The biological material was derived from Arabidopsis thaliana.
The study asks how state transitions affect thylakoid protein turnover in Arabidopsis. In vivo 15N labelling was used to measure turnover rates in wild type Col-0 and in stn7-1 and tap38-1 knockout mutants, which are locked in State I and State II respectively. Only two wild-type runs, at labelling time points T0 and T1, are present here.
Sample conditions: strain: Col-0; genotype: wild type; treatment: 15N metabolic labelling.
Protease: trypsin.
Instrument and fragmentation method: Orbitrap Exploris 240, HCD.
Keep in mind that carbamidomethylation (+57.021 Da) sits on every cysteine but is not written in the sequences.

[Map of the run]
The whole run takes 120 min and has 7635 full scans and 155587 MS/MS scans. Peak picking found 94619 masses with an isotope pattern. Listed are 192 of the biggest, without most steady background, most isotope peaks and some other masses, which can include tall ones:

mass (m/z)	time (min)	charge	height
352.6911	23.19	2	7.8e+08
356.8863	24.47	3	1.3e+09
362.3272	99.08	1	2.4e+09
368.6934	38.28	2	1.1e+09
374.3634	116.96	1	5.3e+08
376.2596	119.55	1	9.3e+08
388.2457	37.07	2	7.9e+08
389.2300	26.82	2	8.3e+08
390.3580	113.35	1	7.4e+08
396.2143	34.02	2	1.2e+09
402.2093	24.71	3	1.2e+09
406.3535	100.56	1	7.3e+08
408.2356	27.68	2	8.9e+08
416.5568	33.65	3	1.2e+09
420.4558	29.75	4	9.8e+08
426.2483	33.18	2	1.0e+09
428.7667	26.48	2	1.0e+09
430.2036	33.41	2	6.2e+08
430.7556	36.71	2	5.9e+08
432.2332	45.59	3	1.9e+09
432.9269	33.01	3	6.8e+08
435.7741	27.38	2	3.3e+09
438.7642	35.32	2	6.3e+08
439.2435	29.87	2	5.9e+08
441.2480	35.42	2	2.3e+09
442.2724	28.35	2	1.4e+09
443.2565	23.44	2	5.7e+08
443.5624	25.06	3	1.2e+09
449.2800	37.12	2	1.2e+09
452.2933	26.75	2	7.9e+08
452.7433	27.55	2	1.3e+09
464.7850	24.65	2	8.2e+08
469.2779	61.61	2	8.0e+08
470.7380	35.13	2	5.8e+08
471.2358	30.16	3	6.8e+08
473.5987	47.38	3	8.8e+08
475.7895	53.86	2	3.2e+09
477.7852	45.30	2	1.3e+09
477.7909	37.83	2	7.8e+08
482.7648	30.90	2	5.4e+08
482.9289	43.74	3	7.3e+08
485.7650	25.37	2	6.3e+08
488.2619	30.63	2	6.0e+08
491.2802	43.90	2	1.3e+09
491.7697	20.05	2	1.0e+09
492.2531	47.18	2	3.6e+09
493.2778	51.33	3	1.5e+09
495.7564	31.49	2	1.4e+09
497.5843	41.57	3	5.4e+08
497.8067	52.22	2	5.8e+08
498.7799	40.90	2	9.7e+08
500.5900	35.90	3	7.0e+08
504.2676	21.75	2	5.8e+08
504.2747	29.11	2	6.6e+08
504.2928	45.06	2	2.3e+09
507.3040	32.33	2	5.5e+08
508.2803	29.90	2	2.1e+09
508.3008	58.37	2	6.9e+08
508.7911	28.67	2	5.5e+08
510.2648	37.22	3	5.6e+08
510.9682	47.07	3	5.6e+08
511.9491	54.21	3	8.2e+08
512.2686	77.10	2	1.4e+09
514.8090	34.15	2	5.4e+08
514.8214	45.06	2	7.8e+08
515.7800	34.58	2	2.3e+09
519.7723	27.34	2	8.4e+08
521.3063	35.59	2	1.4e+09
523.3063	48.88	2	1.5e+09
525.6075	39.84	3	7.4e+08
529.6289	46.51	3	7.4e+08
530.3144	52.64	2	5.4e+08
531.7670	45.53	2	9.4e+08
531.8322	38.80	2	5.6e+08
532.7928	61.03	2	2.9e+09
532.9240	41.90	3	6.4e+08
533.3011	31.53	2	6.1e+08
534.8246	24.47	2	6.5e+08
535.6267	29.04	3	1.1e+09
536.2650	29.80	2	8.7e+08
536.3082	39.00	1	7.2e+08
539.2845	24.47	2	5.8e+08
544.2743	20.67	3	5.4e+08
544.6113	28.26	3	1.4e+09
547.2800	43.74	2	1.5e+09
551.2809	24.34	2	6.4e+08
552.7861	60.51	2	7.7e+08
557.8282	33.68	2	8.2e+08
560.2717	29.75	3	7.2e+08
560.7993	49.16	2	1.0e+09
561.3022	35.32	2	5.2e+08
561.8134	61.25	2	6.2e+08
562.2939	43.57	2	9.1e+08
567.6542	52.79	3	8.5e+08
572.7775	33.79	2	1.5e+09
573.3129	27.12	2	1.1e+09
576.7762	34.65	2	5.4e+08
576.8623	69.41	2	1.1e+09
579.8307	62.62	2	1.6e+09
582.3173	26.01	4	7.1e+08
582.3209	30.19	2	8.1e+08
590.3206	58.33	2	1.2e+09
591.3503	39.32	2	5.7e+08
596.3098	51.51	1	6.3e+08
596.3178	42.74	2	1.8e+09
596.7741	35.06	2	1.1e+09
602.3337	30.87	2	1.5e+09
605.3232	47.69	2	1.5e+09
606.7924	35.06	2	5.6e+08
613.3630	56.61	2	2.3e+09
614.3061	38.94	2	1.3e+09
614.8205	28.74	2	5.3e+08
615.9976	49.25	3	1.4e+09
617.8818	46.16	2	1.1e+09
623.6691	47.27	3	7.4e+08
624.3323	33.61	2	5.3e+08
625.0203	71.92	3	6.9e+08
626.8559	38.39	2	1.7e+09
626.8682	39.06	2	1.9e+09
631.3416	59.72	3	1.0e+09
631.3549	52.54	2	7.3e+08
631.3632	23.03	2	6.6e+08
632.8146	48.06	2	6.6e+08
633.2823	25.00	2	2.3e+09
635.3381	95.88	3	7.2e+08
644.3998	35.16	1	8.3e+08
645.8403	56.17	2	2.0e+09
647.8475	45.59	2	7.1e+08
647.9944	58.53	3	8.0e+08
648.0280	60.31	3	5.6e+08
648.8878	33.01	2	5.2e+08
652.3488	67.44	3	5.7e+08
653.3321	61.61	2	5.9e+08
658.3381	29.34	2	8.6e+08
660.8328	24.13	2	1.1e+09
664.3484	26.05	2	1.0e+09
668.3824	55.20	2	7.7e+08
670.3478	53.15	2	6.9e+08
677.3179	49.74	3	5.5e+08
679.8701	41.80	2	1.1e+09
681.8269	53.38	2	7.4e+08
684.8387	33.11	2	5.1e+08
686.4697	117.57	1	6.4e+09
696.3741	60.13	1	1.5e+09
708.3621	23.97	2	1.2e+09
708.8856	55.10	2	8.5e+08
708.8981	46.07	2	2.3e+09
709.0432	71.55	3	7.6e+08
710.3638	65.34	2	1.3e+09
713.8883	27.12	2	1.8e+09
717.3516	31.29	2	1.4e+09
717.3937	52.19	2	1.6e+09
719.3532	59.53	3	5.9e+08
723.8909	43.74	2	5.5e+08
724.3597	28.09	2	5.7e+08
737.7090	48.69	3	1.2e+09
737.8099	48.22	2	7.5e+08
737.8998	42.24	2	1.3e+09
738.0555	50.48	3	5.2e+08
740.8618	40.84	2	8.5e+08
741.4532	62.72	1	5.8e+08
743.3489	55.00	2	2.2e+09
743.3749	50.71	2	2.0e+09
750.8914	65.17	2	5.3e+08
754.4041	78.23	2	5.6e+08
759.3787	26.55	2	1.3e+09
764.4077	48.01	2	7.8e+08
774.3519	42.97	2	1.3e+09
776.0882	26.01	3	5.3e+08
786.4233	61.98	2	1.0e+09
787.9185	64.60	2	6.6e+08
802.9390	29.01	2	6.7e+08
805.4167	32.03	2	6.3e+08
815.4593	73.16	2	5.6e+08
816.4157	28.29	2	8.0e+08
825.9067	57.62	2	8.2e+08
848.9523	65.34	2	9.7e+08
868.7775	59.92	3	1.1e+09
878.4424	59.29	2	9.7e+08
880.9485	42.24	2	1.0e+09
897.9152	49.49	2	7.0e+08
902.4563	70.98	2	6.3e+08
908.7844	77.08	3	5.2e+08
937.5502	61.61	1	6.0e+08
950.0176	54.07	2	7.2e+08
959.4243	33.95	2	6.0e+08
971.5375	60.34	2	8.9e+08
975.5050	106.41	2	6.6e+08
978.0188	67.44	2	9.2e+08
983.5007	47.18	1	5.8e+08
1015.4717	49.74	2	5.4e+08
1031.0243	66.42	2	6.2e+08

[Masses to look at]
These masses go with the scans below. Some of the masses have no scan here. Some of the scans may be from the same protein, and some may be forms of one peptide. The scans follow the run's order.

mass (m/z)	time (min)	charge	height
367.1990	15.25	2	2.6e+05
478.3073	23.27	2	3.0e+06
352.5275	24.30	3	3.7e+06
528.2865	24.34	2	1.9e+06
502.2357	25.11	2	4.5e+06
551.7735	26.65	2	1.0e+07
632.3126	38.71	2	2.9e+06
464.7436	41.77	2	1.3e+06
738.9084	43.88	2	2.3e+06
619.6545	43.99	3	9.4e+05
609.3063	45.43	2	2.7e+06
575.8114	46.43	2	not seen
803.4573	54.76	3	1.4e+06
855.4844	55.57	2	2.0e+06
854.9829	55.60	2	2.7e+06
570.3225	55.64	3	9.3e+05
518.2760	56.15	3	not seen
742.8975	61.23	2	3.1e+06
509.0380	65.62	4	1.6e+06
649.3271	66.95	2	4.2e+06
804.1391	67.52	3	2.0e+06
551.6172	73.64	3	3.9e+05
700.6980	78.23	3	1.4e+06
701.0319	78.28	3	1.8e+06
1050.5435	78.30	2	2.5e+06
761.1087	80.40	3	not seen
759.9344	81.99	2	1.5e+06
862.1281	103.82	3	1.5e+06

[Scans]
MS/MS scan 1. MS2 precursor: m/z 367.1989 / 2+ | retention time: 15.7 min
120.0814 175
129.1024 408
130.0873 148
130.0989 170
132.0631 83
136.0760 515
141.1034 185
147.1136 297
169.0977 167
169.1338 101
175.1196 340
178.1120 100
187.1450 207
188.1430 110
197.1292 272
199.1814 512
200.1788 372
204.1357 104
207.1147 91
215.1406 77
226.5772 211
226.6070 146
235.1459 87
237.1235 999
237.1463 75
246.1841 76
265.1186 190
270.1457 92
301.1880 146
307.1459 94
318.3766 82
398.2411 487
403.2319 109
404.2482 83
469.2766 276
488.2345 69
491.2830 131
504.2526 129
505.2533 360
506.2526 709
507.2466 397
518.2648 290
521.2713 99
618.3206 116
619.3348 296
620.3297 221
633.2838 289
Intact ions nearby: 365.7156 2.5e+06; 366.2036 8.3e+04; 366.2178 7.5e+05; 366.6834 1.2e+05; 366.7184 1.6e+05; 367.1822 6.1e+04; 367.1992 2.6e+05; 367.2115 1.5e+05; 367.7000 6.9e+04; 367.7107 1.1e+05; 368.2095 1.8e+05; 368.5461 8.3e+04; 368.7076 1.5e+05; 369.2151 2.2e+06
Identified fragments: 147.1136 [y1 +K], 204.1357 [y2 +G], 301.1880 [y3 +P], 398.2411 [y4 +P], 469.2766 [y5 +A], 235.1459 [y5²⁺], 265.1186 [b2 +TY], 129.1024 [y1-H2O], 130.0873 [y1-NH3], 237.1235 [a2], 136.0760 [Y immonium]
Proposed peptide: TYAPPGK
Estimated confidence: 98%

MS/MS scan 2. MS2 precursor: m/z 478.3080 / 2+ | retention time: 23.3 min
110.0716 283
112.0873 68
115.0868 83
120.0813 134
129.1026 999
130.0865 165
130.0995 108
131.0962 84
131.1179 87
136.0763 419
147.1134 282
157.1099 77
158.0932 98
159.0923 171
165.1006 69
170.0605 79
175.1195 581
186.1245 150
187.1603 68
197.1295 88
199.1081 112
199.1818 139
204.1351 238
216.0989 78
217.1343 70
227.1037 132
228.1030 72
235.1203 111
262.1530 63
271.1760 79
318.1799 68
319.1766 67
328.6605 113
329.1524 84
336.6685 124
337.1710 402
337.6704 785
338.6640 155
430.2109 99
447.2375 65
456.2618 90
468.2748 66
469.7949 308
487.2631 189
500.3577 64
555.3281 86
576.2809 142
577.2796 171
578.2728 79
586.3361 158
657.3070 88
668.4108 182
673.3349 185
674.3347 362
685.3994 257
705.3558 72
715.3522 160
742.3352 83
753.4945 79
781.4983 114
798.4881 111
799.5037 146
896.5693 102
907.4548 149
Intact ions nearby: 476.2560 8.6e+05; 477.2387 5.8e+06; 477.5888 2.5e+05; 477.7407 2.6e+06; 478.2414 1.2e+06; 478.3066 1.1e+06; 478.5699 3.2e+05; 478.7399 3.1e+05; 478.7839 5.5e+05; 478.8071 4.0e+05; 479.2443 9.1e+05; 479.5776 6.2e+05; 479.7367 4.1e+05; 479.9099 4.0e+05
Identified fragments: 175.1195 [y1 +R], 500.3577 [y4 +VLL], 799.5037 [y7 +AVE], 456.2618 [b4], 555.3281 [b5 +V], 668.4108 [b6 +L], 781.4983 [b7 +L], 157.1099 [y1-H2O], 158.0932 [y1-NH3], 271.1760 [y2-NH3], 469.7949 [precursor-NH3²⁺], 112.0873 [R-NH3 immonium]
Proposed peptide: RAVEVLLR
Estimated confidence: 98%

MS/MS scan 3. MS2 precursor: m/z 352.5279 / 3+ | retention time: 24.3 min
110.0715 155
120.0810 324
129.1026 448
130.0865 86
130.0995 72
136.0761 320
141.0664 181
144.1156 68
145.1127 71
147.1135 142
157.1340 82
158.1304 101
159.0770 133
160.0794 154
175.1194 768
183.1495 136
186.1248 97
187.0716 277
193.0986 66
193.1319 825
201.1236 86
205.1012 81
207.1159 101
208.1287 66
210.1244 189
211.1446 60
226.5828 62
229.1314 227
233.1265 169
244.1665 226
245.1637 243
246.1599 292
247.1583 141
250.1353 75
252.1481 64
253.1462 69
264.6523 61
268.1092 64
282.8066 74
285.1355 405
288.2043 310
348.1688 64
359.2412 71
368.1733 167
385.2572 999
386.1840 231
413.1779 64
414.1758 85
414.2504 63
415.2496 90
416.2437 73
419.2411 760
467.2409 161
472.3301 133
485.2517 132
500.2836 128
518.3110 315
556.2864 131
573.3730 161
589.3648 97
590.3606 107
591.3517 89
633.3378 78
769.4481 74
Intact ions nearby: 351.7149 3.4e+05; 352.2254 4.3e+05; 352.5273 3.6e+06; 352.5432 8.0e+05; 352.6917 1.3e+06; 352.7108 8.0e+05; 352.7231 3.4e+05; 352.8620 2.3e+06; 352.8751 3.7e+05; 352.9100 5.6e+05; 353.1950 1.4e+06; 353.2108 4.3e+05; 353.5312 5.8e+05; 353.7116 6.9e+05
Identified fragments: 175.1194 [y1 +R], 288.2043 [y2 +L], 385.2572 [y3 +P], 193.1319 [y3²⁺], 500.2836 [y4 +D], 285.1355 [b2 +FH], 386.1840 [b3 +T], 485.2517 [b4 +V], 556.2864 [b5 +A], 368.1733 [b3-H2O], 467.2409 [b4-H2O], 110.0715 [H immonium], 120.0810 [F immonium]
Proposed peptide: FHTVADPLR
Estimated confidence: 99%

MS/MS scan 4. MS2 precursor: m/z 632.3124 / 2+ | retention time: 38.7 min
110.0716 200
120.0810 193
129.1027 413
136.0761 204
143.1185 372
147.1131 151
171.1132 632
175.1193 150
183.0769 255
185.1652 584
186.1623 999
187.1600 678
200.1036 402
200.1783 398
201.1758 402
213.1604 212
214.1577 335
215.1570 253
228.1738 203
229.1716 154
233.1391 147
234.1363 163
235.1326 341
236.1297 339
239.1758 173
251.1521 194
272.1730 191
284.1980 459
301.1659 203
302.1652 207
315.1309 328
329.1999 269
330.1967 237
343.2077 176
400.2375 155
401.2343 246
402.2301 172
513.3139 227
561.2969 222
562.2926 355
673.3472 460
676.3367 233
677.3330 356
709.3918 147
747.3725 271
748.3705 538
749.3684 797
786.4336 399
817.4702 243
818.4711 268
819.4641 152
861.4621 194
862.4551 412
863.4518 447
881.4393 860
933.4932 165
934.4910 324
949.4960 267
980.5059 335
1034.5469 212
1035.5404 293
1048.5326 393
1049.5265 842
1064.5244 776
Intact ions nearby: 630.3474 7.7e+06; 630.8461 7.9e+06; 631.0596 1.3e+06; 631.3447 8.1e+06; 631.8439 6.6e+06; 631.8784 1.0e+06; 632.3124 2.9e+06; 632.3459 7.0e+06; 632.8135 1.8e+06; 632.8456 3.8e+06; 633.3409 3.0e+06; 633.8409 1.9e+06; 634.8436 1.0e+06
Identified fragments: 175.1193 [y1 +R], 343.2077 [y3 +PA], 513.3139 [y5 +GL], 673.3472 [y6 +C], 786.4336 [y7 +L], 949.4960 [y8 +Y], 1064.5244 [y9 +D], 200.1036 [b2 +AQ], 315.1309 [b3 +D], 183.0769 [b2-NH3], 136.0761 [Y immonium]
Proposed peptide: AQDYLCGLPAR
Estimated confidence: 50%
Other possibilities: AQDYLCGLAPR, probability 35%

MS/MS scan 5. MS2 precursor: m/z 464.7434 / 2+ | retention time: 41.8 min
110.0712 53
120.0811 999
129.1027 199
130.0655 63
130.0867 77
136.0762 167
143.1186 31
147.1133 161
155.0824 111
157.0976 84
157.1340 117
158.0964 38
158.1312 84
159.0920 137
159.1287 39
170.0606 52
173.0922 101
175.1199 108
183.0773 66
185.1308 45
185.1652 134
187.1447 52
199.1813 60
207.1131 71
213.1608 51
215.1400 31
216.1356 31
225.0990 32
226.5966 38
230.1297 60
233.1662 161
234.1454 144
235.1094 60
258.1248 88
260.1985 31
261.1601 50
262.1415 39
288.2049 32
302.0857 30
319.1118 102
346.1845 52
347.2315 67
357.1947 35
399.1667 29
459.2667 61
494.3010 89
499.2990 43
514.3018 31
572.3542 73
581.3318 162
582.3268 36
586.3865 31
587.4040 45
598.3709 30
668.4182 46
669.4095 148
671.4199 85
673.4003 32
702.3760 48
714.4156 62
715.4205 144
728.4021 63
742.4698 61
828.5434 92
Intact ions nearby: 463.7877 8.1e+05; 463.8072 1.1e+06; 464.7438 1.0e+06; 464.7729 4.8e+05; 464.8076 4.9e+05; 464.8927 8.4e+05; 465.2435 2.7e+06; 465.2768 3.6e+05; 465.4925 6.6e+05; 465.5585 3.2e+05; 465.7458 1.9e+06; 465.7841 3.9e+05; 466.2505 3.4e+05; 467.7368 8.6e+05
Identified fragments: 147.1133 [y1 +K], 234.1454 [y2 +S], 347.2315 [y3 +L], 494.3010 [y4 +F], 581.3318 [y5 +S], 728.4021 [y6 +F], 129.1027 [y1-H2O], 130.0867 [y1-NH3], 216.1356 [y2-H2O], 183.0773 [b2-H2O], 173.0922 [a2], 120.0811 [F immonium]
Proposed peptide: EAFSFLSK
Estimated confidence: 99%

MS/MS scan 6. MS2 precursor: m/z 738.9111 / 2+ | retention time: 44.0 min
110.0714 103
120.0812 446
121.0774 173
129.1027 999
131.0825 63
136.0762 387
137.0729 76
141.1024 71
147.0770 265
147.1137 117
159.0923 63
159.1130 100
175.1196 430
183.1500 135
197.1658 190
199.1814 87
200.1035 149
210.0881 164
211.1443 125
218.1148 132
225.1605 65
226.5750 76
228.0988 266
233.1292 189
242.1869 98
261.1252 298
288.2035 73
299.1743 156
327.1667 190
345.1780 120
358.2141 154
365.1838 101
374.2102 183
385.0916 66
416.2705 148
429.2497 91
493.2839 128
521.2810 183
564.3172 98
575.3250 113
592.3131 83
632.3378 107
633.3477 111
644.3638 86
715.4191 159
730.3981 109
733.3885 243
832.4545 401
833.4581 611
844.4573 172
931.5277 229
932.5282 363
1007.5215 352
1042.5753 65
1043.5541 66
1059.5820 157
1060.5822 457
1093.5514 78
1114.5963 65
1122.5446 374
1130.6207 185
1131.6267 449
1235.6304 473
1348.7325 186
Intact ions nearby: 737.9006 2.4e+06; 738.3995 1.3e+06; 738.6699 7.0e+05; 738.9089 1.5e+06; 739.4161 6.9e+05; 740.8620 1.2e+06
Identified fragments: 175.1196 [y1 +R], 715.4191 [y6], 358.2141 [y6²⁺], 844.4573 [y7 +E], 1007.5215 [y8 +Y], 1122.5446 [y9 +D], 1235.6304 [y10 +L], 1348.7325 [y11 +L], 242.1869 [b2 +KL], 225.1605 [b2-NH3], 1043.5541 [b9-H2O], 730.3981 [precursor-NH3²⁺], 136.0762 [Y immonium]
Proposed peptide: KLLDYEALDLQR
Estimated confidence: 99%
Likely co-fragmented peptide: ASSVAQVVTSLQER [z=2] - 345.1780 [b4], 632.3378 [y5], 733.3885 [y6], 832.4545 [y7], 931.5277 [y8], 1059.5820 [y9], 1130.6207 [y10]

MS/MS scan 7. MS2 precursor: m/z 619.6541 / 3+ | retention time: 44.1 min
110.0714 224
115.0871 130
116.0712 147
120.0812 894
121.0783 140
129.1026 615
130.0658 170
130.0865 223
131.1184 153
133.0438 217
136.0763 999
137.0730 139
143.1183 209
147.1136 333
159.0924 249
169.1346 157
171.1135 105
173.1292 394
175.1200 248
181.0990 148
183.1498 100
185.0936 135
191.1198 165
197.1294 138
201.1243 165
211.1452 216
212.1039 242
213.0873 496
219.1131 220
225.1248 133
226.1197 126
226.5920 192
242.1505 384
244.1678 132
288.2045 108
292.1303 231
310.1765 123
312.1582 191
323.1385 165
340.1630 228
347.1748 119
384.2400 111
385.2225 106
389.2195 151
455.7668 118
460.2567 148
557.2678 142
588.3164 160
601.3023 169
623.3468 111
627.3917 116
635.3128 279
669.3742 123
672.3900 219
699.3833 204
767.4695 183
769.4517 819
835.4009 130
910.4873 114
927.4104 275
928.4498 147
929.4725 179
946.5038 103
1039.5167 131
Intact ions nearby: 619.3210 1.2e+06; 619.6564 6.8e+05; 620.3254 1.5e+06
Identified fragments: 147.1136 [y1 +K], 672.3900 [y6], 769.4517 [y7 +P], 385.2225 [y7²⁺], 929.4725 [y8 +C], 635.3128 [y11²⁺ +PN(+0.98)Q], 242.1505 [b2 +IQ], 389.2195 [b3 +F], 460.2567 [b4 +A], 588.3164 [b5 +Q], 928.4498 [b8 +PN(+0.98)Q], 129.1026 [y1-H2O], 130.0865 [y1-NH3], 1039.5167 [y9-H2O], 225.1248 [b2-NH3], 347.1748 [int(QFA)], 120.0812 [F immonium], 133.0438 [C(cam) immonium]
Proposed peptide: IQFAQPN(+0.98)QCPPTDLVK
Estimated confidence: 50%
Other possibilities: IQFAQPNQCPPTDLVK selected as M+1, probability 25%; IQFAQPNQ(+0.98)CPPTDLVK, probability 10%

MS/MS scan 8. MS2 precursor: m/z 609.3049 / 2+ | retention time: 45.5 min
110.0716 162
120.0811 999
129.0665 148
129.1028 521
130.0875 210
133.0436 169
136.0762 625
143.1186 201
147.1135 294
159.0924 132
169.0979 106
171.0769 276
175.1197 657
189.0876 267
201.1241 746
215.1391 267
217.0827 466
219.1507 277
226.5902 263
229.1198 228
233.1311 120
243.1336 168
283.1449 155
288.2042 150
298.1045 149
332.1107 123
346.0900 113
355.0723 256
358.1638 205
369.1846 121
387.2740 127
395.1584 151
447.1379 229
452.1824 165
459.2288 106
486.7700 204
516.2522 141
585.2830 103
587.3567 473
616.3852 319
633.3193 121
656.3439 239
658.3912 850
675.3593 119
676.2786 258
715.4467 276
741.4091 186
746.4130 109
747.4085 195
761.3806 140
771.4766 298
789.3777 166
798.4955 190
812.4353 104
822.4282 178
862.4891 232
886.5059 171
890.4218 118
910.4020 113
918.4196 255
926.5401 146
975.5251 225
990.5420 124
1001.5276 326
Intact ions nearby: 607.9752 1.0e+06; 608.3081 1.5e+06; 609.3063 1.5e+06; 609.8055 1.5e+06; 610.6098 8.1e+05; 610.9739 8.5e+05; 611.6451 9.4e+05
Identified fragments: 175.1197 [y1 +R], 288.2042 [y2 +L], 387.2740 [y3 +V], 587.3567 [y5 +AE], 658.3912 [y6 +A], 771.4766 [y7 +L], 886.5059 [y8 +D], 1001.5276 [y9 +D], 217.0827 [b2 +TD], 332.1107 [b3 +D], 447.1379 [b4 +D], 189.0876 [a2], 346.0900 [int(DDD)]
Proposed peptide: TDDDLAAEVLR
Estimated confidence: 99%

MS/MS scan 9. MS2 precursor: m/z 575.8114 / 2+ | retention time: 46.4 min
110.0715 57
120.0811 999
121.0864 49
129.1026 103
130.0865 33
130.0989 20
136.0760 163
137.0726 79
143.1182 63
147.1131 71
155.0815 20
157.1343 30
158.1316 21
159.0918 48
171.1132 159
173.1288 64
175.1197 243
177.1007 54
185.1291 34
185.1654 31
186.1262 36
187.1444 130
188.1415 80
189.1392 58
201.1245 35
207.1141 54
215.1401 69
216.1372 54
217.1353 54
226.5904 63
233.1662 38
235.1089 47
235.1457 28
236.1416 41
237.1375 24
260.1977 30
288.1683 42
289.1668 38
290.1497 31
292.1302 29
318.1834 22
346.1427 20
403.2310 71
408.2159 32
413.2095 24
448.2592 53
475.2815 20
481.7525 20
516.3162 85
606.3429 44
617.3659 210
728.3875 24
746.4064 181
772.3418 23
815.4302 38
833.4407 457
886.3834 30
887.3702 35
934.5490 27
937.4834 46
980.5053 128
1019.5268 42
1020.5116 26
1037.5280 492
Identified fragments: 175.1197 [y1 +R], 290.1497 [y2 +D], 403.2310 [y3 +L], 516.3162 [y4 +I], 617.3659 [y5 +T], 746.4064 [y6 +E], 833.4407 [y7 +S], 980.5053 [y8 +F], 1037.5280 [y9 +G], 171.1132 [b2 +IG], 318.1834 [b3 +F], 728.3875 [y6-H2O], 815.4302 [y7-H2O], 408.2159 [y7-H2O²⁺], 481.7525 [y8-H2O²⁺], 1019.5268 [y9-H2O], 1020.5116 [y9-NH3], 143.1182 [a2], 187.1444 [int(TI-CO)], 207.1141 [int(FS-CO)], 215.1401 [int(TI)], 235.1089 [int(FS)], 292.1302 [int(GFS)], 120.0811 [F immonium], 121.0864 [F immonium 13C]
Proposed peptide: IGFSETILDR
Estimated confidence: 99%

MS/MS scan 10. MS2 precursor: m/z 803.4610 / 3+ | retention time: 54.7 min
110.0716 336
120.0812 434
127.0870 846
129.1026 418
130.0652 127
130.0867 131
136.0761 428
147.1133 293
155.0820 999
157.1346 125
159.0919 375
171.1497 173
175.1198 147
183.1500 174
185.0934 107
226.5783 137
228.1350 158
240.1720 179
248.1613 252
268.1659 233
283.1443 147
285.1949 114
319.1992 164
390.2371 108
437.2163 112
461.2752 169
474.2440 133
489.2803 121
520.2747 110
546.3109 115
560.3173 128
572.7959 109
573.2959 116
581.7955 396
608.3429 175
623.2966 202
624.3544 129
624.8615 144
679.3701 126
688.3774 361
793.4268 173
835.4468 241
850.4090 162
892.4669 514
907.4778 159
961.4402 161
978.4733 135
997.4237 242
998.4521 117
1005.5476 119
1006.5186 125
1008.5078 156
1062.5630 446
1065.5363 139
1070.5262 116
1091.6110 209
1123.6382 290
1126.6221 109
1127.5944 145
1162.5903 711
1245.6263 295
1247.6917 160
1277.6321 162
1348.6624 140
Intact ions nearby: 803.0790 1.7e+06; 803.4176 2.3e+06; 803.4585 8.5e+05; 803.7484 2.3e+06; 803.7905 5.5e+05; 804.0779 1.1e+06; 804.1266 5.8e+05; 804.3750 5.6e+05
Identified fragments: 175.1198 [y1 +R], 489.2803 [y5], 560.3173 [y6 +A], 688.3774 [y8 +GA], 835.4468 [y9 +F], 892.4669 [y10 +G], 1005.5476 [y11 +L], 1062.5630 [y12 +G], 1091.6110 [b11], 546.3109 [b11²⁺], 1247.6917 [b13 +VG], 624.3544 [b13²⁺], 679.3701 [y16-NH3²⁺], 268.1659 [b3-H2O], 171.1497 [a2], 228.1350 [int(GLG)], 120.0812 [F immonium], 624.8615 [b13²⁺ 13C]
Proposed peptide: VVSTRPSPPLGVGVGLGFGAASVAGR
Estimated confidence: 90%

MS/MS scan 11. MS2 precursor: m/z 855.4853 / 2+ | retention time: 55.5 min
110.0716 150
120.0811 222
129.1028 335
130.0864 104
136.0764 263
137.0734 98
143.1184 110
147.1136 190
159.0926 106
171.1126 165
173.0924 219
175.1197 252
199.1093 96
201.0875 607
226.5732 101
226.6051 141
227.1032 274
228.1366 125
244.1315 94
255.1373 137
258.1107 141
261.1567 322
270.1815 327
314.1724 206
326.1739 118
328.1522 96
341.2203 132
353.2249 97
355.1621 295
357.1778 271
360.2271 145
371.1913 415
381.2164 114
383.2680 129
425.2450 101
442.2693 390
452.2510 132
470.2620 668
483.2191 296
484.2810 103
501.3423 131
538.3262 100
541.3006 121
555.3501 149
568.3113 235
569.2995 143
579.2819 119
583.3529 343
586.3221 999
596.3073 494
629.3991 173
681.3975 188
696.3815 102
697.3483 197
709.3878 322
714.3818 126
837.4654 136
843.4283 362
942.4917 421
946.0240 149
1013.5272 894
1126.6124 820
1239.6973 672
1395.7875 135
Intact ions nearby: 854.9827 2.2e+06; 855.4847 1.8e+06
Identified fragments: 147.1136 [y1 +K], 261.1567 [y2 +N], 360.2271 [y3 +V], 586.3221 [y5 +PE], 714.3818 [y6 +Q], 843.4283 [y7 +E], 942.4917 [y8 +V], 1013.5272 [y9 +A], 1126.6124 [y10 +I], 1239.6973 [y11 +I], 1395.7875 [y13 +GV], 201.0875 [b2 +AE], 314.1724 [b3 +L], 371.1913 [b4 +G], 470.2620 [b5 +V], 583.3529 [b6 +I], 129.1028 [y1-H2O], 130.0864 [y1-NH3], 244.1315 [y2-NH3], 568.3113 [y5-H2O], 569.2995 [y5-NH3], 697.3483 [y6-NH3], 452.2510 [b5-H2O], 173.0924 [a2], 442.2693 [a5], 555.3501 [a6], 143.1184 [int(LG-CO)], 171.1126 [int(LG)], 199.1093 [int(PE-CO)], 227.1032 [int(PE)], 258.1107 [int(EQ)], 270.1815 [int(LGV)], 326.1739 [int(PEV)], 355.1621 [int(EQP)], 357.1778 [int(VEQ)], 383.2680 [int(LGVI)]
Proposed peptide: AELGVIIAVEQPEVNK selected as M+1
Estimated confidence: 99%

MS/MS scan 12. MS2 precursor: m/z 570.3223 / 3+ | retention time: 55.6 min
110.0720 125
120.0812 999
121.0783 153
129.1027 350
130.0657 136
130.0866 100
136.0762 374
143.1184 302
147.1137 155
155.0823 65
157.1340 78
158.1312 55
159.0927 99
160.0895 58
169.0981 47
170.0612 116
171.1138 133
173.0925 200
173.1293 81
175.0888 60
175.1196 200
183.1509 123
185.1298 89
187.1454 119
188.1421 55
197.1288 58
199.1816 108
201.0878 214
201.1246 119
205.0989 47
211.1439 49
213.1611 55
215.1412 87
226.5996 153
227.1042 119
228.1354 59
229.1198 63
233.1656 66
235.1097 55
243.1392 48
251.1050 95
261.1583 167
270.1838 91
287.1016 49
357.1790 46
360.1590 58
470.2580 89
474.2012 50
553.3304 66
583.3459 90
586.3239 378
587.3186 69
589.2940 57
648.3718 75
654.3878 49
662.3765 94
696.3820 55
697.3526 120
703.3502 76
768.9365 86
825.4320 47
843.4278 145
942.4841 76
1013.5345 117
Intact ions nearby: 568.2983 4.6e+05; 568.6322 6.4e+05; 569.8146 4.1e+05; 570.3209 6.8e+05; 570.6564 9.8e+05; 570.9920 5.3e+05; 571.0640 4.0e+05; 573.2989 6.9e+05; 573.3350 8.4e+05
Identified fragments: 147.1137 [y1 +K], 261.1583 [y2 +N], 586.3239 [y5 +PEV], 843.4278 [y7 +EQ], 942.4841 [y8 +V], 1013.5345 [y9 +A], 201.0878 [b2 +AE], 470.2580 [b5 +LGV], 583.3459 [b6 +I], 129.1027 [y1-H2O], 130.0866 [y1-NH3], 696.3820 [y6-H2O], 697.3526 [y6-NH3], 173.0925 [a2], 270.1838 [int(LGV)], 357.1790 [int(VEQ)]
Proposed peptide: AELGVIIAVEQPEVNK
Estimated confidence: 99%

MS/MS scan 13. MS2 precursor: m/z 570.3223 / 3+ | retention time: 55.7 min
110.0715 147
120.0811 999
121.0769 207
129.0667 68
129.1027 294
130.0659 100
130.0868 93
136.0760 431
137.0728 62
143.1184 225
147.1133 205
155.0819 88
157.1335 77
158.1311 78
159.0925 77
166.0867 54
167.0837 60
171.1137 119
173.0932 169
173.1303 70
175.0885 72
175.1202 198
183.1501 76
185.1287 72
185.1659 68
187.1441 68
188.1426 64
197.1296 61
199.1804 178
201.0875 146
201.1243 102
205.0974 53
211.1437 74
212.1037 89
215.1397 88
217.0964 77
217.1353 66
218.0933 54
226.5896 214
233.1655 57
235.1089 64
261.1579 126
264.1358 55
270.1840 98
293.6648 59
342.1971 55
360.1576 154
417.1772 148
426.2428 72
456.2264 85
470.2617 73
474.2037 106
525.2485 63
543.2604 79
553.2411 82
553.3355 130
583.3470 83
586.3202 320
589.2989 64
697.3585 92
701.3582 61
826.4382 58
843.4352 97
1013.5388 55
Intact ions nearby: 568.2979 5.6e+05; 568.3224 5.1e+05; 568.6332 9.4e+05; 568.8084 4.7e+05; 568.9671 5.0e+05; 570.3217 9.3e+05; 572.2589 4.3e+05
Same precursor as scan 12 and at about the same time. The peaks in common include that scan's b2, b5, b6, y1, y2, y5 and y9.
Identified fragments: 147.1133 [y1 +K], 261.1579 [y2 +N], 586.3202 [y5 +PEV], 293.6648 [y5²⁺], 1013.5388 [y9], 201.0875 [b2 +AE], 470.2617 [b5 +LGV], 583.3470 [b6 +I], 129.1027 [y1-H2O], 130.0868 [y1-NH3], 697.3585 [y6-NH3], 173.0932 [a2]
Proposed peptide: AELGVIIAVEQPEVNK
Estimated confidence: 99%

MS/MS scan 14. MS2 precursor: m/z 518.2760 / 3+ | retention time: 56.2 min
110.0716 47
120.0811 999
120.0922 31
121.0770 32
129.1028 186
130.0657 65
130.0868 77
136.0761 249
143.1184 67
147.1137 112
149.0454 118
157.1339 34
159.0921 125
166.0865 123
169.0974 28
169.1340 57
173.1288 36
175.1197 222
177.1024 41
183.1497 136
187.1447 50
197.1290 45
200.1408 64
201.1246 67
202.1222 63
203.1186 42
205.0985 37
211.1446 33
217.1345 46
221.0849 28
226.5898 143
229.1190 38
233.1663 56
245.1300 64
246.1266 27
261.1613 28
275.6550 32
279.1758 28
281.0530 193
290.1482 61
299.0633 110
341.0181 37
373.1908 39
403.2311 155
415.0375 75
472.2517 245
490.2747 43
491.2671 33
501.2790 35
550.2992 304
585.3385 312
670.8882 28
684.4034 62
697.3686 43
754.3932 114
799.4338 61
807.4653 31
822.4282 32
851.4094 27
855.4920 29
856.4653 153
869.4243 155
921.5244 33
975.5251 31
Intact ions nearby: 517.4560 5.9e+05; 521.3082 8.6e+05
Identified fragments: 175.1197 [y1 +R], 290.1482 [y2 +D], 403.2311 [y3 +L], 202.1222 [y3²⁺], 550.2992 [y4 +F], 275.6550 [y4²⁺], 697.3686 [y5 +F], 754.3932 [y6 +G], 869.4243 [y7 +D], 472.2517 [b4], 585.3385 [b5 +I], 684.4034 [b6 +V], 799.4338 [b7 +D], 856.4653 [b8 +G], 851.4094 [y7-H2O], 120.0811 [b2-NH3²⁺], 177.1024 [int(GF-CO)], 201.1246 [int(DI-CO)], 205.0985 [int(GF)], 229.1190 [int(DI)], 233.1663 [int(FL-CO)], 261.1613 [int(FL)]
Proposed peptide: VRTDIVDGFFLDR
Estimated confidence: 99%

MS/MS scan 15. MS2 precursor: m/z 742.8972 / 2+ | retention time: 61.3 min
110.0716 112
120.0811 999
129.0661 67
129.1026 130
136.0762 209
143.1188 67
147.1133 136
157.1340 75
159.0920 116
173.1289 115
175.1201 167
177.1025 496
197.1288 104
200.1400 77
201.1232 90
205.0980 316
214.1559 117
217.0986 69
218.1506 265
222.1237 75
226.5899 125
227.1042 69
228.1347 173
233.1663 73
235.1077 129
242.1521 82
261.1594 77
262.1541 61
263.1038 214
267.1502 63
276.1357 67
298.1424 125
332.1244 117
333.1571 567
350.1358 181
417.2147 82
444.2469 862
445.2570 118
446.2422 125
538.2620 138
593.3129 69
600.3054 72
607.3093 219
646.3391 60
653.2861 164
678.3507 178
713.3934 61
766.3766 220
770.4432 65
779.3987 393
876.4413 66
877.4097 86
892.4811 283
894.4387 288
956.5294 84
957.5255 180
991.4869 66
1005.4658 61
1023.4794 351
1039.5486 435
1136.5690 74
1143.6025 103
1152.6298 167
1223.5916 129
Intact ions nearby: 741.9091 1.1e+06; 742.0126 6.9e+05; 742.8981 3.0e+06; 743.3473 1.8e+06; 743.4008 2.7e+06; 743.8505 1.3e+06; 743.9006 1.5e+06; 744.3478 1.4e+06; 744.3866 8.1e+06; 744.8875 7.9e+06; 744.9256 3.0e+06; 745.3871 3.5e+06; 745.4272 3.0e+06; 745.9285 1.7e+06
Identified fragments: 147.1133 [y1 +K], 218.1506 [y2 +A], 444.2469 [y4 +PE], 607.3093 [y5 +Y], 678.3507 [y6 +A], 779.3987 [y7 +T], 892.4811 [y8 +I], 1039.5486 [y9 +F], 1152.6298 [y10 +I], 205.0980 [b2 +GF], 333.1571 [b3 +Q], 446.2422 [b4 +I], 593.3129 [b5 +F], 129.1026 [y1-H2O], 200.1400 [y2-H2O], 201.1232 [y2-NH3], 177.1025 [a2], 214.1559 [int(QI-CO)], 227.1042 [int(PE)], 233.1663 [int(IF-CO)], 235.1077 [int(AY)], 242.1521 [int(QI)], 261.1594 [int(IF)], 276.1357 [int(FQ)], 298.1424 [int(PEA)], 120.0811 [F immonium], 136.0762 [Y immonium]
Proposed peptide: GFQIFITAYPEAK
Estimated confidence: 99%
Likely co-fragmented peptide: FDSLEQLDEFSR [z=2] - 175.1201 [y1], 262.1541 [y2], 263.1038 [b2], 350.1358 [b3], 538.2620 [y4], 766.3766 [y6], 894.4387 [y7], 1023.4794 [y8], 1136.5690 [y9], 1223.5916 [y10]

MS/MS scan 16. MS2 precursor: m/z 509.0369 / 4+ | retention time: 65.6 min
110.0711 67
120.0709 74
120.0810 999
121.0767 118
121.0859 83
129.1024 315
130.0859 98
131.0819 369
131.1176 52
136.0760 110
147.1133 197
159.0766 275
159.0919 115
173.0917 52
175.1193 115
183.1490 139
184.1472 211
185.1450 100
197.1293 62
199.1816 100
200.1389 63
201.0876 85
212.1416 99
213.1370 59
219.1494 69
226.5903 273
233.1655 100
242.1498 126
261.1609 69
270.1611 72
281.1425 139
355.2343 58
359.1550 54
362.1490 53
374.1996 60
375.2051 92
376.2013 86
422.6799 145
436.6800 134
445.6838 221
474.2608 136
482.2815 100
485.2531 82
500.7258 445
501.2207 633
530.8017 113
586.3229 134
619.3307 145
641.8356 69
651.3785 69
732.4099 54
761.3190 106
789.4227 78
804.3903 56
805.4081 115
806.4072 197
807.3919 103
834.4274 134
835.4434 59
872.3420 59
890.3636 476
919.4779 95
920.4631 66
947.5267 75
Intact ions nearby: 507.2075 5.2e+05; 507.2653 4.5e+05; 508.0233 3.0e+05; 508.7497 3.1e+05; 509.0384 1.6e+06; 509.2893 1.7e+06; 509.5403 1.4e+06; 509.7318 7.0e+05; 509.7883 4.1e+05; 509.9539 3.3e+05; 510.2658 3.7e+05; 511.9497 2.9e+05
Identified fragments: 175.1193 [y1 +R], 482.2815 [y4 +HVA], 619.3307 [y5 +H], 374.1996 [y6²⁺ +Q], 834.4274 [y7 +S], 947.5267 [y8 +L], 474.2608 [y8²⁺], 530.8017 [y9²⁺ +L], 651.3785 [y11²⁺ +LQ], 159.0766 [b2 +SA], 359.1550 [b4 +EA], 586.3229 [y10-NH3²⁺], 131.0819 [a2], 355.2343 [int(LLQ)], 110.0711 [H immonium], 120.0810 [F immonium], 121.0859 [F immonium 13C]
Proposed peptide: SAEALFLLQLLSQHHVAR
Estimated confidence: 99%

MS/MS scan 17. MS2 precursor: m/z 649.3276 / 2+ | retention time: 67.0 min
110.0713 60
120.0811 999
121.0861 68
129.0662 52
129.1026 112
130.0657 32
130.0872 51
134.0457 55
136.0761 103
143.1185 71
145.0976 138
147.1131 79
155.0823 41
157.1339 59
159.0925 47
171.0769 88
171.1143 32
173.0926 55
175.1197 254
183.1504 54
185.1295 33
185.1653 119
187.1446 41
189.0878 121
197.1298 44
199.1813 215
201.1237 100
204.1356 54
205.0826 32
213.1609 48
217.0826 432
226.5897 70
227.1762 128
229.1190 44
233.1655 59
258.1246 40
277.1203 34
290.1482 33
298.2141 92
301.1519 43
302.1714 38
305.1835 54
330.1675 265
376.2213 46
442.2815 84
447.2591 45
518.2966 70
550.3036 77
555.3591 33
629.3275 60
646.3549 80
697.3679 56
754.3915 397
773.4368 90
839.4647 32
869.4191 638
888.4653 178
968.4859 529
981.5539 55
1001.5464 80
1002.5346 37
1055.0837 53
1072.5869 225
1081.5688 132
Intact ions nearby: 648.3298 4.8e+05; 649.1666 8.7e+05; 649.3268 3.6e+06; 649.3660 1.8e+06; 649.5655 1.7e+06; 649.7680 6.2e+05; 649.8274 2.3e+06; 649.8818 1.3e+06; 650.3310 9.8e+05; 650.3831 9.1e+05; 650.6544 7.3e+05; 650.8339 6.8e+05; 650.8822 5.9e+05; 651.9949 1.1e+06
Compared with scan 14, the neutral mass is about 255.17 Da lighter. Shared peaks include that scan's y1, y2, y4, y5, y6 and y7. Shifted by that mass: that scan's b4 to 217.0826 (b2 here), b5 to 330.1675 (b3 here).
Identified fragments: 175.1197 [y1 +R], 290.1482 [y2 +D], 550.3036 [y4 +FL], 697.3679 [y5 +F], 754.3915 [y6 +G], 869.4191 [y7 +D], 968.4859 [y8 +V], 1081.5688 [y9 +I], 217.0826 [b2 +TD], 330.1675 [b3 +I], 189.0878 [a2], 302.1714 [a3], 185.1653 [int(IV-CO)], 201.1237 [int(DI-CO)], 213.1609 [int(IV)], 229.1190 [int(DI)], 120.0811 [F immonium], 121.0861 [F immonium 13C]
Proposed peptide: TDIVDGFFLDR
Estimated confidence: 99%

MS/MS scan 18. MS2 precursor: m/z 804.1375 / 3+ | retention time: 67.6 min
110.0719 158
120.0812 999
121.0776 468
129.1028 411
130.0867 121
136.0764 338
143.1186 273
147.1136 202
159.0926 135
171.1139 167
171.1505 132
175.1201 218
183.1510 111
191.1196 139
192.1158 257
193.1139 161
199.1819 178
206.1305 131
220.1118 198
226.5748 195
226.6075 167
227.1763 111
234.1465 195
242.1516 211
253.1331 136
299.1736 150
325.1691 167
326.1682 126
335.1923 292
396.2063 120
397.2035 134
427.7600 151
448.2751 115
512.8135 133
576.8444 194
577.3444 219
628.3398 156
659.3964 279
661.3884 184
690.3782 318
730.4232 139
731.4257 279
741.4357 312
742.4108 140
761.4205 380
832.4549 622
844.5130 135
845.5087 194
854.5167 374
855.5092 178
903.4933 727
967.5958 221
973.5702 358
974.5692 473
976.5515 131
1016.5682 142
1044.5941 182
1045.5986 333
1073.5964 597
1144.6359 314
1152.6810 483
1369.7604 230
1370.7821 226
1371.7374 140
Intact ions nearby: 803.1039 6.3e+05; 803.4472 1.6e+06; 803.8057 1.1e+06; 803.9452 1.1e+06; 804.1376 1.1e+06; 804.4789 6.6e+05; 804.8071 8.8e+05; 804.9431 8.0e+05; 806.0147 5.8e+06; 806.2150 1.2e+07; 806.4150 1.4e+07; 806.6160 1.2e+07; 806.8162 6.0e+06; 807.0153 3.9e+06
Identified fragments: 147.1136 [y1 +K], 234.1465 [y2 +S], 335.1923 [y3 +T], 448.2751 [y4 +L], 690.3782 [y6 +NQ], 761.4205 [y7 +A], 832.4549 [y8 +A], 903.4933 [y9 +A], 1016.5682 [y10 +L], 1073.5964 [y11 +G], 1144.6359 [y12 +A], 628.3398 [b6], 741.4357 [b7 +I], 854.5167 [b8 +I], 427.7600 [b8²⁺], 967.5958 [b9 +I], 512.8135 [b10²⁺ +G], 1152.6810 [b12 +AG], 576.8444 [b12²⁺], 129.1028 [y1-H2O], 130.0867 [y1-NH3], 159.0926 [y3-H2O²⁺], 242.1516 [int(IGA)], 299.1736 [int(IGAG)], 577.3444 [b12²⁺ 13C]
Proposed peptide: KNQTGVIIIGAGLAGLAAANQLTSK selected as M+1
Estimated confidence: 99%

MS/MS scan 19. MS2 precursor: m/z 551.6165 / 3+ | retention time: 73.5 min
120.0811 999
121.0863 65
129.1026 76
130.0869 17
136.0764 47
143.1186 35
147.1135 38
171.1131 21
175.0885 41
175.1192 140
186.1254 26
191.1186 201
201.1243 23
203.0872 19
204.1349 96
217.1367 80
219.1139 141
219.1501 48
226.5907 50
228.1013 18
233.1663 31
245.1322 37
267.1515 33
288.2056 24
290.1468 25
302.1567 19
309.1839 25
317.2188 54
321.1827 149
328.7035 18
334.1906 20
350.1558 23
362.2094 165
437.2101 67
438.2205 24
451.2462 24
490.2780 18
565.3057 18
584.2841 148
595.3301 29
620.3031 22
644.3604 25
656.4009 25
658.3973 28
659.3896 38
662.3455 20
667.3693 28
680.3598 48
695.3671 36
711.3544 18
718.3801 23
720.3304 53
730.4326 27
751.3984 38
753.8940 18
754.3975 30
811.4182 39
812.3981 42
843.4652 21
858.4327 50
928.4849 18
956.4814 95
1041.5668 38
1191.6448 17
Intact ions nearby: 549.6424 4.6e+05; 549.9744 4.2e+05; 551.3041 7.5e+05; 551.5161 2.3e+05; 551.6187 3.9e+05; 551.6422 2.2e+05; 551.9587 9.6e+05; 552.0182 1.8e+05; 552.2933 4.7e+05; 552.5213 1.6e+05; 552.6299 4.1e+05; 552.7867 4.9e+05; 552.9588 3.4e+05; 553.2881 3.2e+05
Identified fragments: 175.1192 [y1 +R], 290.1468 [y2 +D], 437.2101 [y3 +F], 219.1139 [y3²⁺], 584.2841 [y4 +F], 754.3975 [y6 +GI], 811.4182 [y7 +G], 451.2462 [b3 +FFR], 695.3671 [b5 +PF], 956.4814 [b8 +FGG], 267.1515 [a2], 667.3693 [a5], 928.4849 [a8], 143.1186 [int(GI-CO)], 171.1131 [int(GI)], 120.0811 [F immonium], 121.0863 [F immonium 13C]
Proposed peptide: FFRPFFGGIFFDR
Estimated confidence: 99%

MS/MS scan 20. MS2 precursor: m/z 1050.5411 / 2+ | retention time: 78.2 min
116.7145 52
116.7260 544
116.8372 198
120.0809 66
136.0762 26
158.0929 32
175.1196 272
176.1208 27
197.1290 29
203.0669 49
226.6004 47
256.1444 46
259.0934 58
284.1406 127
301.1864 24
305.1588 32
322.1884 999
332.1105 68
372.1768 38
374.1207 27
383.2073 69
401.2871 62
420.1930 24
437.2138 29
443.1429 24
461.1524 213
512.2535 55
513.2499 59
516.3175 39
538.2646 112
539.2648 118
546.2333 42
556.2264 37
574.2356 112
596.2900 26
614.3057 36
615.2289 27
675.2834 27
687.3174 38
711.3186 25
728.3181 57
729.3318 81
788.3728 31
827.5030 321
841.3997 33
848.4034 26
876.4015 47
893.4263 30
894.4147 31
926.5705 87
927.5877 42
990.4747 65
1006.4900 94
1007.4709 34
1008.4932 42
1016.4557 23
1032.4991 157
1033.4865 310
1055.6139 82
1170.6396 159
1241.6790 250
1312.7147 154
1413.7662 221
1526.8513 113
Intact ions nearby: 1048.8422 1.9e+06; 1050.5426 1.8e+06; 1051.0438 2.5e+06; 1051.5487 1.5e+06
Identified fragments: 175.1196 [y1 +R], 401.2871 [y3 +LL], 516.3175 [y4 +D], 827.5030 [y7 +PTI], 926.5705 [y8 +V], 1055.6139 [y9 +E], 1170.6396 [y10 +D], 1241.6790 [y11 +A], 1312.7147 [y12 +A], 1413.7662 [y13 +T], 1526.8513 [y14 +L], 203.0669 [b2 +SD], 332.1105 [b3 +E], 461.1524 [b4 +E], 574.2356 [b5 +I], 687.3174 [b6 +L], 788.3728 [b7 +T], 158.0929 [y1-NH3], 443.1429 [b4-H2O], 556.2264 [b5-H2O], 841.3997 [b8-H2O], 372.1768 [int(EEI)], 374.1207 [int(DEE)], 176.1208 [y1 13C]
Proposed peptide: SDEEILTAADEVPTIDLLR
Estimated confidence: 99%

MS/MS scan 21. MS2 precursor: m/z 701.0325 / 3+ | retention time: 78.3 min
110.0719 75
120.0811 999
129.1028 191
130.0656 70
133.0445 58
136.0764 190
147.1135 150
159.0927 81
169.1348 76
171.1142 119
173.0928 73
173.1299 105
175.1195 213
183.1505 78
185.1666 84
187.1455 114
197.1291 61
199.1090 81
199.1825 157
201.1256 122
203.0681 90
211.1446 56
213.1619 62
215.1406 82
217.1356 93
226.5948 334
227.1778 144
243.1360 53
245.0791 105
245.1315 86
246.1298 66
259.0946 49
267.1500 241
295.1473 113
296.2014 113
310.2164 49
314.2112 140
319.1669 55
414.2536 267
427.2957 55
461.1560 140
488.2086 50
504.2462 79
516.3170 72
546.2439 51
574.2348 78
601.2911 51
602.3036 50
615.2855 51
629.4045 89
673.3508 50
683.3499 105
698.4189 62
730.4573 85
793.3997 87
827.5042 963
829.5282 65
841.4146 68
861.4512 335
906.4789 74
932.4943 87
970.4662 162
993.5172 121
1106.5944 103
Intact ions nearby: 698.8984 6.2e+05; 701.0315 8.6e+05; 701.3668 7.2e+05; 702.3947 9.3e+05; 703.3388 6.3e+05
Identified fragments: 175.1195 [y1 +R], 516.3170 [y4 +DLL], 629.4045 [y5 +I], 730.4573 [y6 +T], 827.5042 [y7 +P], 414.2536 [y7²⁺], 203.0681 [b2 +SD], 461.1560 [b4 +EE], 574.2348 [b5 +I], 841.4146 [b8-H2O], 546.2439 [a5]
Proposed peptide: SDEEILTAADEVPTIDLLR selected as M+1
Estimated confidence: 90%

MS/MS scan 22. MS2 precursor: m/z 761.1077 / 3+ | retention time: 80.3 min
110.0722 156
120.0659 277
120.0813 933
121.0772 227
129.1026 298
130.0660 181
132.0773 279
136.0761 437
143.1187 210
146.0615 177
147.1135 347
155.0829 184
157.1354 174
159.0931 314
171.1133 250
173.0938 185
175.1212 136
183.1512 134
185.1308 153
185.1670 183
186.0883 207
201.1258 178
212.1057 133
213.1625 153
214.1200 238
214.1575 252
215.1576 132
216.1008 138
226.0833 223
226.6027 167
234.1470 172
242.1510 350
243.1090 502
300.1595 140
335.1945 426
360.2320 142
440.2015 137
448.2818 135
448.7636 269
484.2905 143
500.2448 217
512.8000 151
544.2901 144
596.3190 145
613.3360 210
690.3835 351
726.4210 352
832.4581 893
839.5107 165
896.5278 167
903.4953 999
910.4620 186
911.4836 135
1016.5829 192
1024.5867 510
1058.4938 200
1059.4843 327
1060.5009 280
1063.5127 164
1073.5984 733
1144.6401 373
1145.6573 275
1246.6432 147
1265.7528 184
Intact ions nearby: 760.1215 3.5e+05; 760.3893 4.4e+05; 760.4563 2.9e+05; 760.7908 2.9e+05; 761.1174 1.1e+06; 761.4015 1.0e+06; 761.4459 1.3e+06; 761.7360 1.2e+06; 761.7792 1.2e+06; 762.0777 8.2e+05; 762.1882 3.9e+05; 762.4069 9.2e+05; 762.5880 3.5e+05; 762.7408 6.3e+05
Identified fragments: 147.1135 [y1 +K], 234.1470 [y2 +S], 335.1945 [y3 +T], 448.2818 [y4 +L], 690.3835 [y6 +NQ], 832.4581 [y8 +AA], 903.4953 [y9 +A], 1016.5829 [y10 +L], 1073.5984 [y11 +G], 1144.6401 [y12 +A], 243.1090 [b2 +NQ], 500.2448 [b5 +TGV], 613.3360 [b6 +I], 726.4210 [b7 +I], 839.5107 [b8 +I], 896.5278 [b9 +G], 1024.5867 [b11 +AG], 129.1026 [y1-H2O], 159.0931 [y3-H2O²⁺], 226.0833 [b2-NH3], 143.1187 [int(IG-CO)], 157.1354 [int(LA-CO)], 171.1133 [int(IG)], 185.1308 [int(LA)], 185.1670 [int(VI-CO)], 186.0883 [int(AN)], 213.1625 [int(VI)], 214.1200 [int(AAA)], 214.1575 [int(QL-CO)], 242.1510 [int(QL)]
Proposed peptide: NQTGVIIIGAGLAGLAAANQLTSK
Estimated confidence: 99%

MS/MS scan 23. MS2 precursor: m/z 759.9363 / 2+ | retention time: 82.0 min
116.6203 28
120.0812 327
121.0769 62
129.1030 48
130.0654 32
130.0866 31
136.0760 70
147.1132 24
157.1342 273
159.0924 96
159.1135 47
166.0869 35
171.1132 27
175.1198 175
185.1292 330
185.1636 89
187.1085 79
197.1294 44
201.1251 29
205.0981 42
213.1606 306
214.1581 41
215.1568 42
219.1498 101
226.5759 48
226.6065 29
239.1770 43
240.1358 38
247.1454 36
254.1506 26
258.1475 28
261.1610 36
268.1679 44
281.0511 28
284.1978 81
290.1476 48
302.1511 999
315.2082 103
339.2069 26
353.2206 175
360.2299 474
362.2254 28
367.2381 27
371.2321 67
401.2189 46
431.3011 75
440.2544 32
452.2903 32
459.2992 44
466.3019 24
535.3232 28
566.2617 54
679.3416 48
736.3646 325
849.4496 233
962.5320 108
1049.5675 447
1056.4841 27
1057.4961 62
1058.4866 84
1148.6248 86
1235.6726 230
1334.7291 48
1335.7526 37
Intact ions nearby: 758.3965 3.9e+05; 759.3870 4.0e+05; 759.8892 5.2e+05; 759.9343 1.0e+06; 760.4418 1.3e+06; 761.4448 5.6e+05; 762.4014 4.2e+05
Identified fragments: 175.1198 [y1 +R], 290.1476 [y2 +D], 566.2617 [y4 +FE], 679.3416 [y5 +L], 736.3646 [y6 +G], 849.4496 [y7 +I], 962.5320 [y8 +L], 1049.5675 [y9 +S], 1148.6248 [y10 +V], 1235.6726 [y11 +S], 1334.7291 [y12 +V], 185.1292 [b2 +AL], 284.1978 [b3 +V], 371.2321 [b4 +S], 353.2206 [b4-H2O], 452.2903 [b5-H2O], 157.1342 [a2], 159.1135 [int(VS-CO)], 171.1132 [int(IG)], 185.1636 [int(LV-CO)], 187.1085 [int(VS)], 201.1251 [int(SL)], 213.1606 [int(LV)], 261.1610 [int(LF)], 120.0812 [F immonium]
Proposed peptide: ALVSVSLIGLFEDR
Estimated confidence: 99%

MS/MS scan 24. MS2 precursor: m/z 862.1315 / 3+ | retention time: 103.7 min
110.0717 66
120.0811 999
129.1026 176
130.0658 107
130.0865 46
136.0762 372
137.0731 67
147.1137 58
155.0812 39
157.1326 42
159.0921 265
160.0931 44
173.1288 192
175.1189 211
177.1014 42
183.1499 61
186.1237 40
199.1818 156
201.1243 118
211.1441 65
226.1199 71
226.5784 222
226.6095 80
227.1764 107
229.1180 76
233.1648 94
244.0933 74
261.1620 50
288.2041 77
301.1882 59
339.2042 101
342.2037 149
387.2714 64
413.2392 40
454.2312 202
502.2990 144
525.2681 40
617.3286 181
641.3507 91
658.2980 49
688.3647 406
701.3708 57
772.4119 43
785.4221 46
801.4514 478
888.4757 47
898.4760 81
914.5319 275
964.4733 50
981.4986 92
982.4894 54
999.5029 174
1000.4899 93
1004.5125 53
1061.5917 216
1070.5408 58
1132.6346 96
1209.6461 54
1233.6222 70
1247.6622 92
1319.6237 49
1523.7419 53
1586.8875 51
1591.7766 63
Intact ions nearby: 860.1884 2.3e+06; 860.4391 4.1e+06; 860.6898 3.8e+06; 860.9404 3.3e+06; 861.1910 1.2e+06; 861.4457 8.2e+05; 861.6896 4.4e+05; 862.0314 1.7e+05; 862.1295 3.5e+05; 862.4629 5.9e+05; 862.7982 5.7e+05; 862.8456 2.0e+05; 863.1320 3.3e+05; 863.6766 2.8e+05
Identified fragments: 175.1189 [y1 +R], 288.2041 [y2 +L], 387.2714 [y3 +V], 502.2990 [y4 +D], 617.3286 [y5 +D], 688.3647 [y6 +A], 801.4514 [y7 +L], 914.5319 [y8 +L], 1061.5917 [y9 +F], 1132.6346 [y10 +A], 1247.6622 [y11 +D], 227.1764 [b2 +LL], 342.2037 [b3 +D], 641.3507 [b6 +IAD], 999.5029 [b9 +EQT], 1209.6461 [b11 +PL], 1523.7419 [b14 +QDA], 981.4986 [b9-H2O], 199.1818 [a2], 183.1499 [int(PL-CO)], 201.1243 [int(LD-CO)], 211.1441 [int(PL)], 229.1180 [int(LD)], 233.1648 [int(FL-CO)], 244.0933 [int(QD)], 261.1620 [int(FL)], 339.2042 [int(PLQ)], 413.2392 [int(LDIA)], 454.2312 [int(PLQD)], 525.2681 [int(PLQDA)], 120.0811 [F immonium]
Proposed peptide: LLDIADEQTPLQDAFLLADDVLR
Estimated confidence: 99%

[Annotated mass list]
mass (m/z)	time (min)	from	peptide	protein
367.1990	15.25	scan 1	TYAPPGK	FAD/NAD(P)-binding oxidoreductase family protein (Q9SF45)
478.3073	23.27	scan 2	RAVEVLLR	FAD/NAD(P)-binding oxidoreductase family protein (Q9SF45)
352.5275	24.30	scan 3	FHTVADPLR	FAD/NAD(P)-binding oxidoreductase family protein (Q9SF45)
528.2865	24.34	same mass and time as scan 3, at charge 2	FHTVADPLR	FAD/NAD(P)-binding oxidoreductase family protein (Q9SF45)
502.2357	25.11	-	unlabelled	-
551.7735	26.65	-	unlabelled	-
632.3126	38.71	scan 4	AQDYLCGLPAR (uncertain)	-
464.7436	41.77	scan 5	EAFSFLSK	NUP155
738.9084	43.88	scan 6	KLLDYEALDLQR	FAD/NAD(P)-binding oxidoreductase family protein (Q9SF45)
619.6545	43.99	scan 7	IQFAQPN(+0.98)QCPPTDLVK (uncertain)	FAD/NAD(P)-binding oxidoreductase family protein (Q9SF45)
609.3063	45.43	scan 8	TDDDLAAEVLR	FAD/NAD(P)-binding oxidoreductase family protein (Q9SF45)
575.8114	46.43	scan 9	IGFSETILDR	FAD/NAD(P)-binding oxidoreductase family protein (Q9SF45)
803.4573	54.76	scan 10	VVSTRPSPPLGVGVGLGFGAASVAGR	NUP155
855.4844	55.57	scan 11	AELGVIIAVEQPEVNK selected as M+1	FAD/NAD(P)-binding oxidoreductase family protein (Q9SF45)
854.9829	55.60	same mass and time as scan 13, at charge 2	AELGVIIAVEQPEVNK	FAD/NAD(P)-binding oxidoreductase family protein (Q9SF45)
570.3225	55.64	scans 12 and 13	AELGVIIAVEQPEVNK	FAD/NAD(P)-binding oxidoreductase family protein (Q9SF45)
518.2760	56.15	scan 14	VRTDIVDGFFLDR	FAD/NAD(P)-binding oxidoreductase family protein (Q9SF45)
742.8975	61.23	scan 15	GFQIFITAYPEAK	FAD/NAD(P)-binding oxidoreductase family protein (Q9SF45)
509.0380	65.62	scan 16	SAEALFLLQLLSQHHVAR	NUP155
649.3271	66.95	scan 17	TDIVDGFFLDR	FAD/NAD(P)-binding oxidoreductase family protein (Q9SF45)
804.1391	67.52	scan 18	KNQTGVIIIGAGLAGLAAANQLTSK selected as M+1	FAD/NAD(P)-binding oxidoreductase family protein (Q9SF45)
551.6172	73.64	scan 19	FFRPFFGGIFFDR	FAD/NAD(P)-binding oxidoreductase family protein (Q9SF45)
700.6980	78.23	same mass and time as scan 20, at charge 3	SDEEILTAADEVPTIDLLR	FAD/NAD(P)-binding oxidoreductase family protein (Q9SF45)
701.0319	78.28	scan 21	SDEEILTAADEVPTIDLLR selected as M+1	FAD/NAD(P)-binding oxidoreductase family protein (Q9SF45)
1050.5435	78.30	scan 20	SDEEILTAADEVPTIDLLR	FAD/NAD(P)-binding oxidoreductase family protein (Q9SF45)
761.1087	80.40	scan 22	NQTGVIIIGAGLAGLAAANQLTSK	FAD/NAD(P)-binding oxidoreductase family protein (Q9SF45)
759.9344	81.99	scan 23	ALVSVSLIGLFEDR	FAD/NAD(P)-binding oxidoreductase family protein (Q9SF45)
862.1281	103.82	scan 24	LLDIADEQTPLQDAFLLADDVLR	FTSZ1

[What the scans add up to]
- Scans 1, 2, 3, 6, 7, 8, 9, 11, 12, 13, 14, 15, 17, 18, 19, 20, 21, 22 and 23: 16 peptides of FAD/NAD(P)-binding oxidoreductase family protein (F11F8_15, Q9SF45). These scans cover residues 44-68, 85-122, 135-143, 176-194, 196-218, 294-309, 367-398, 420-435 and 464-471 of its 477 residues.
- Scans 5, 10 and 16: 3 peptides of Nuclear pore complex protein NUP155 (NUP155, F4HXV6). These scans cover residues 378-403, 797-814 and 912-919 of its 1464 residues.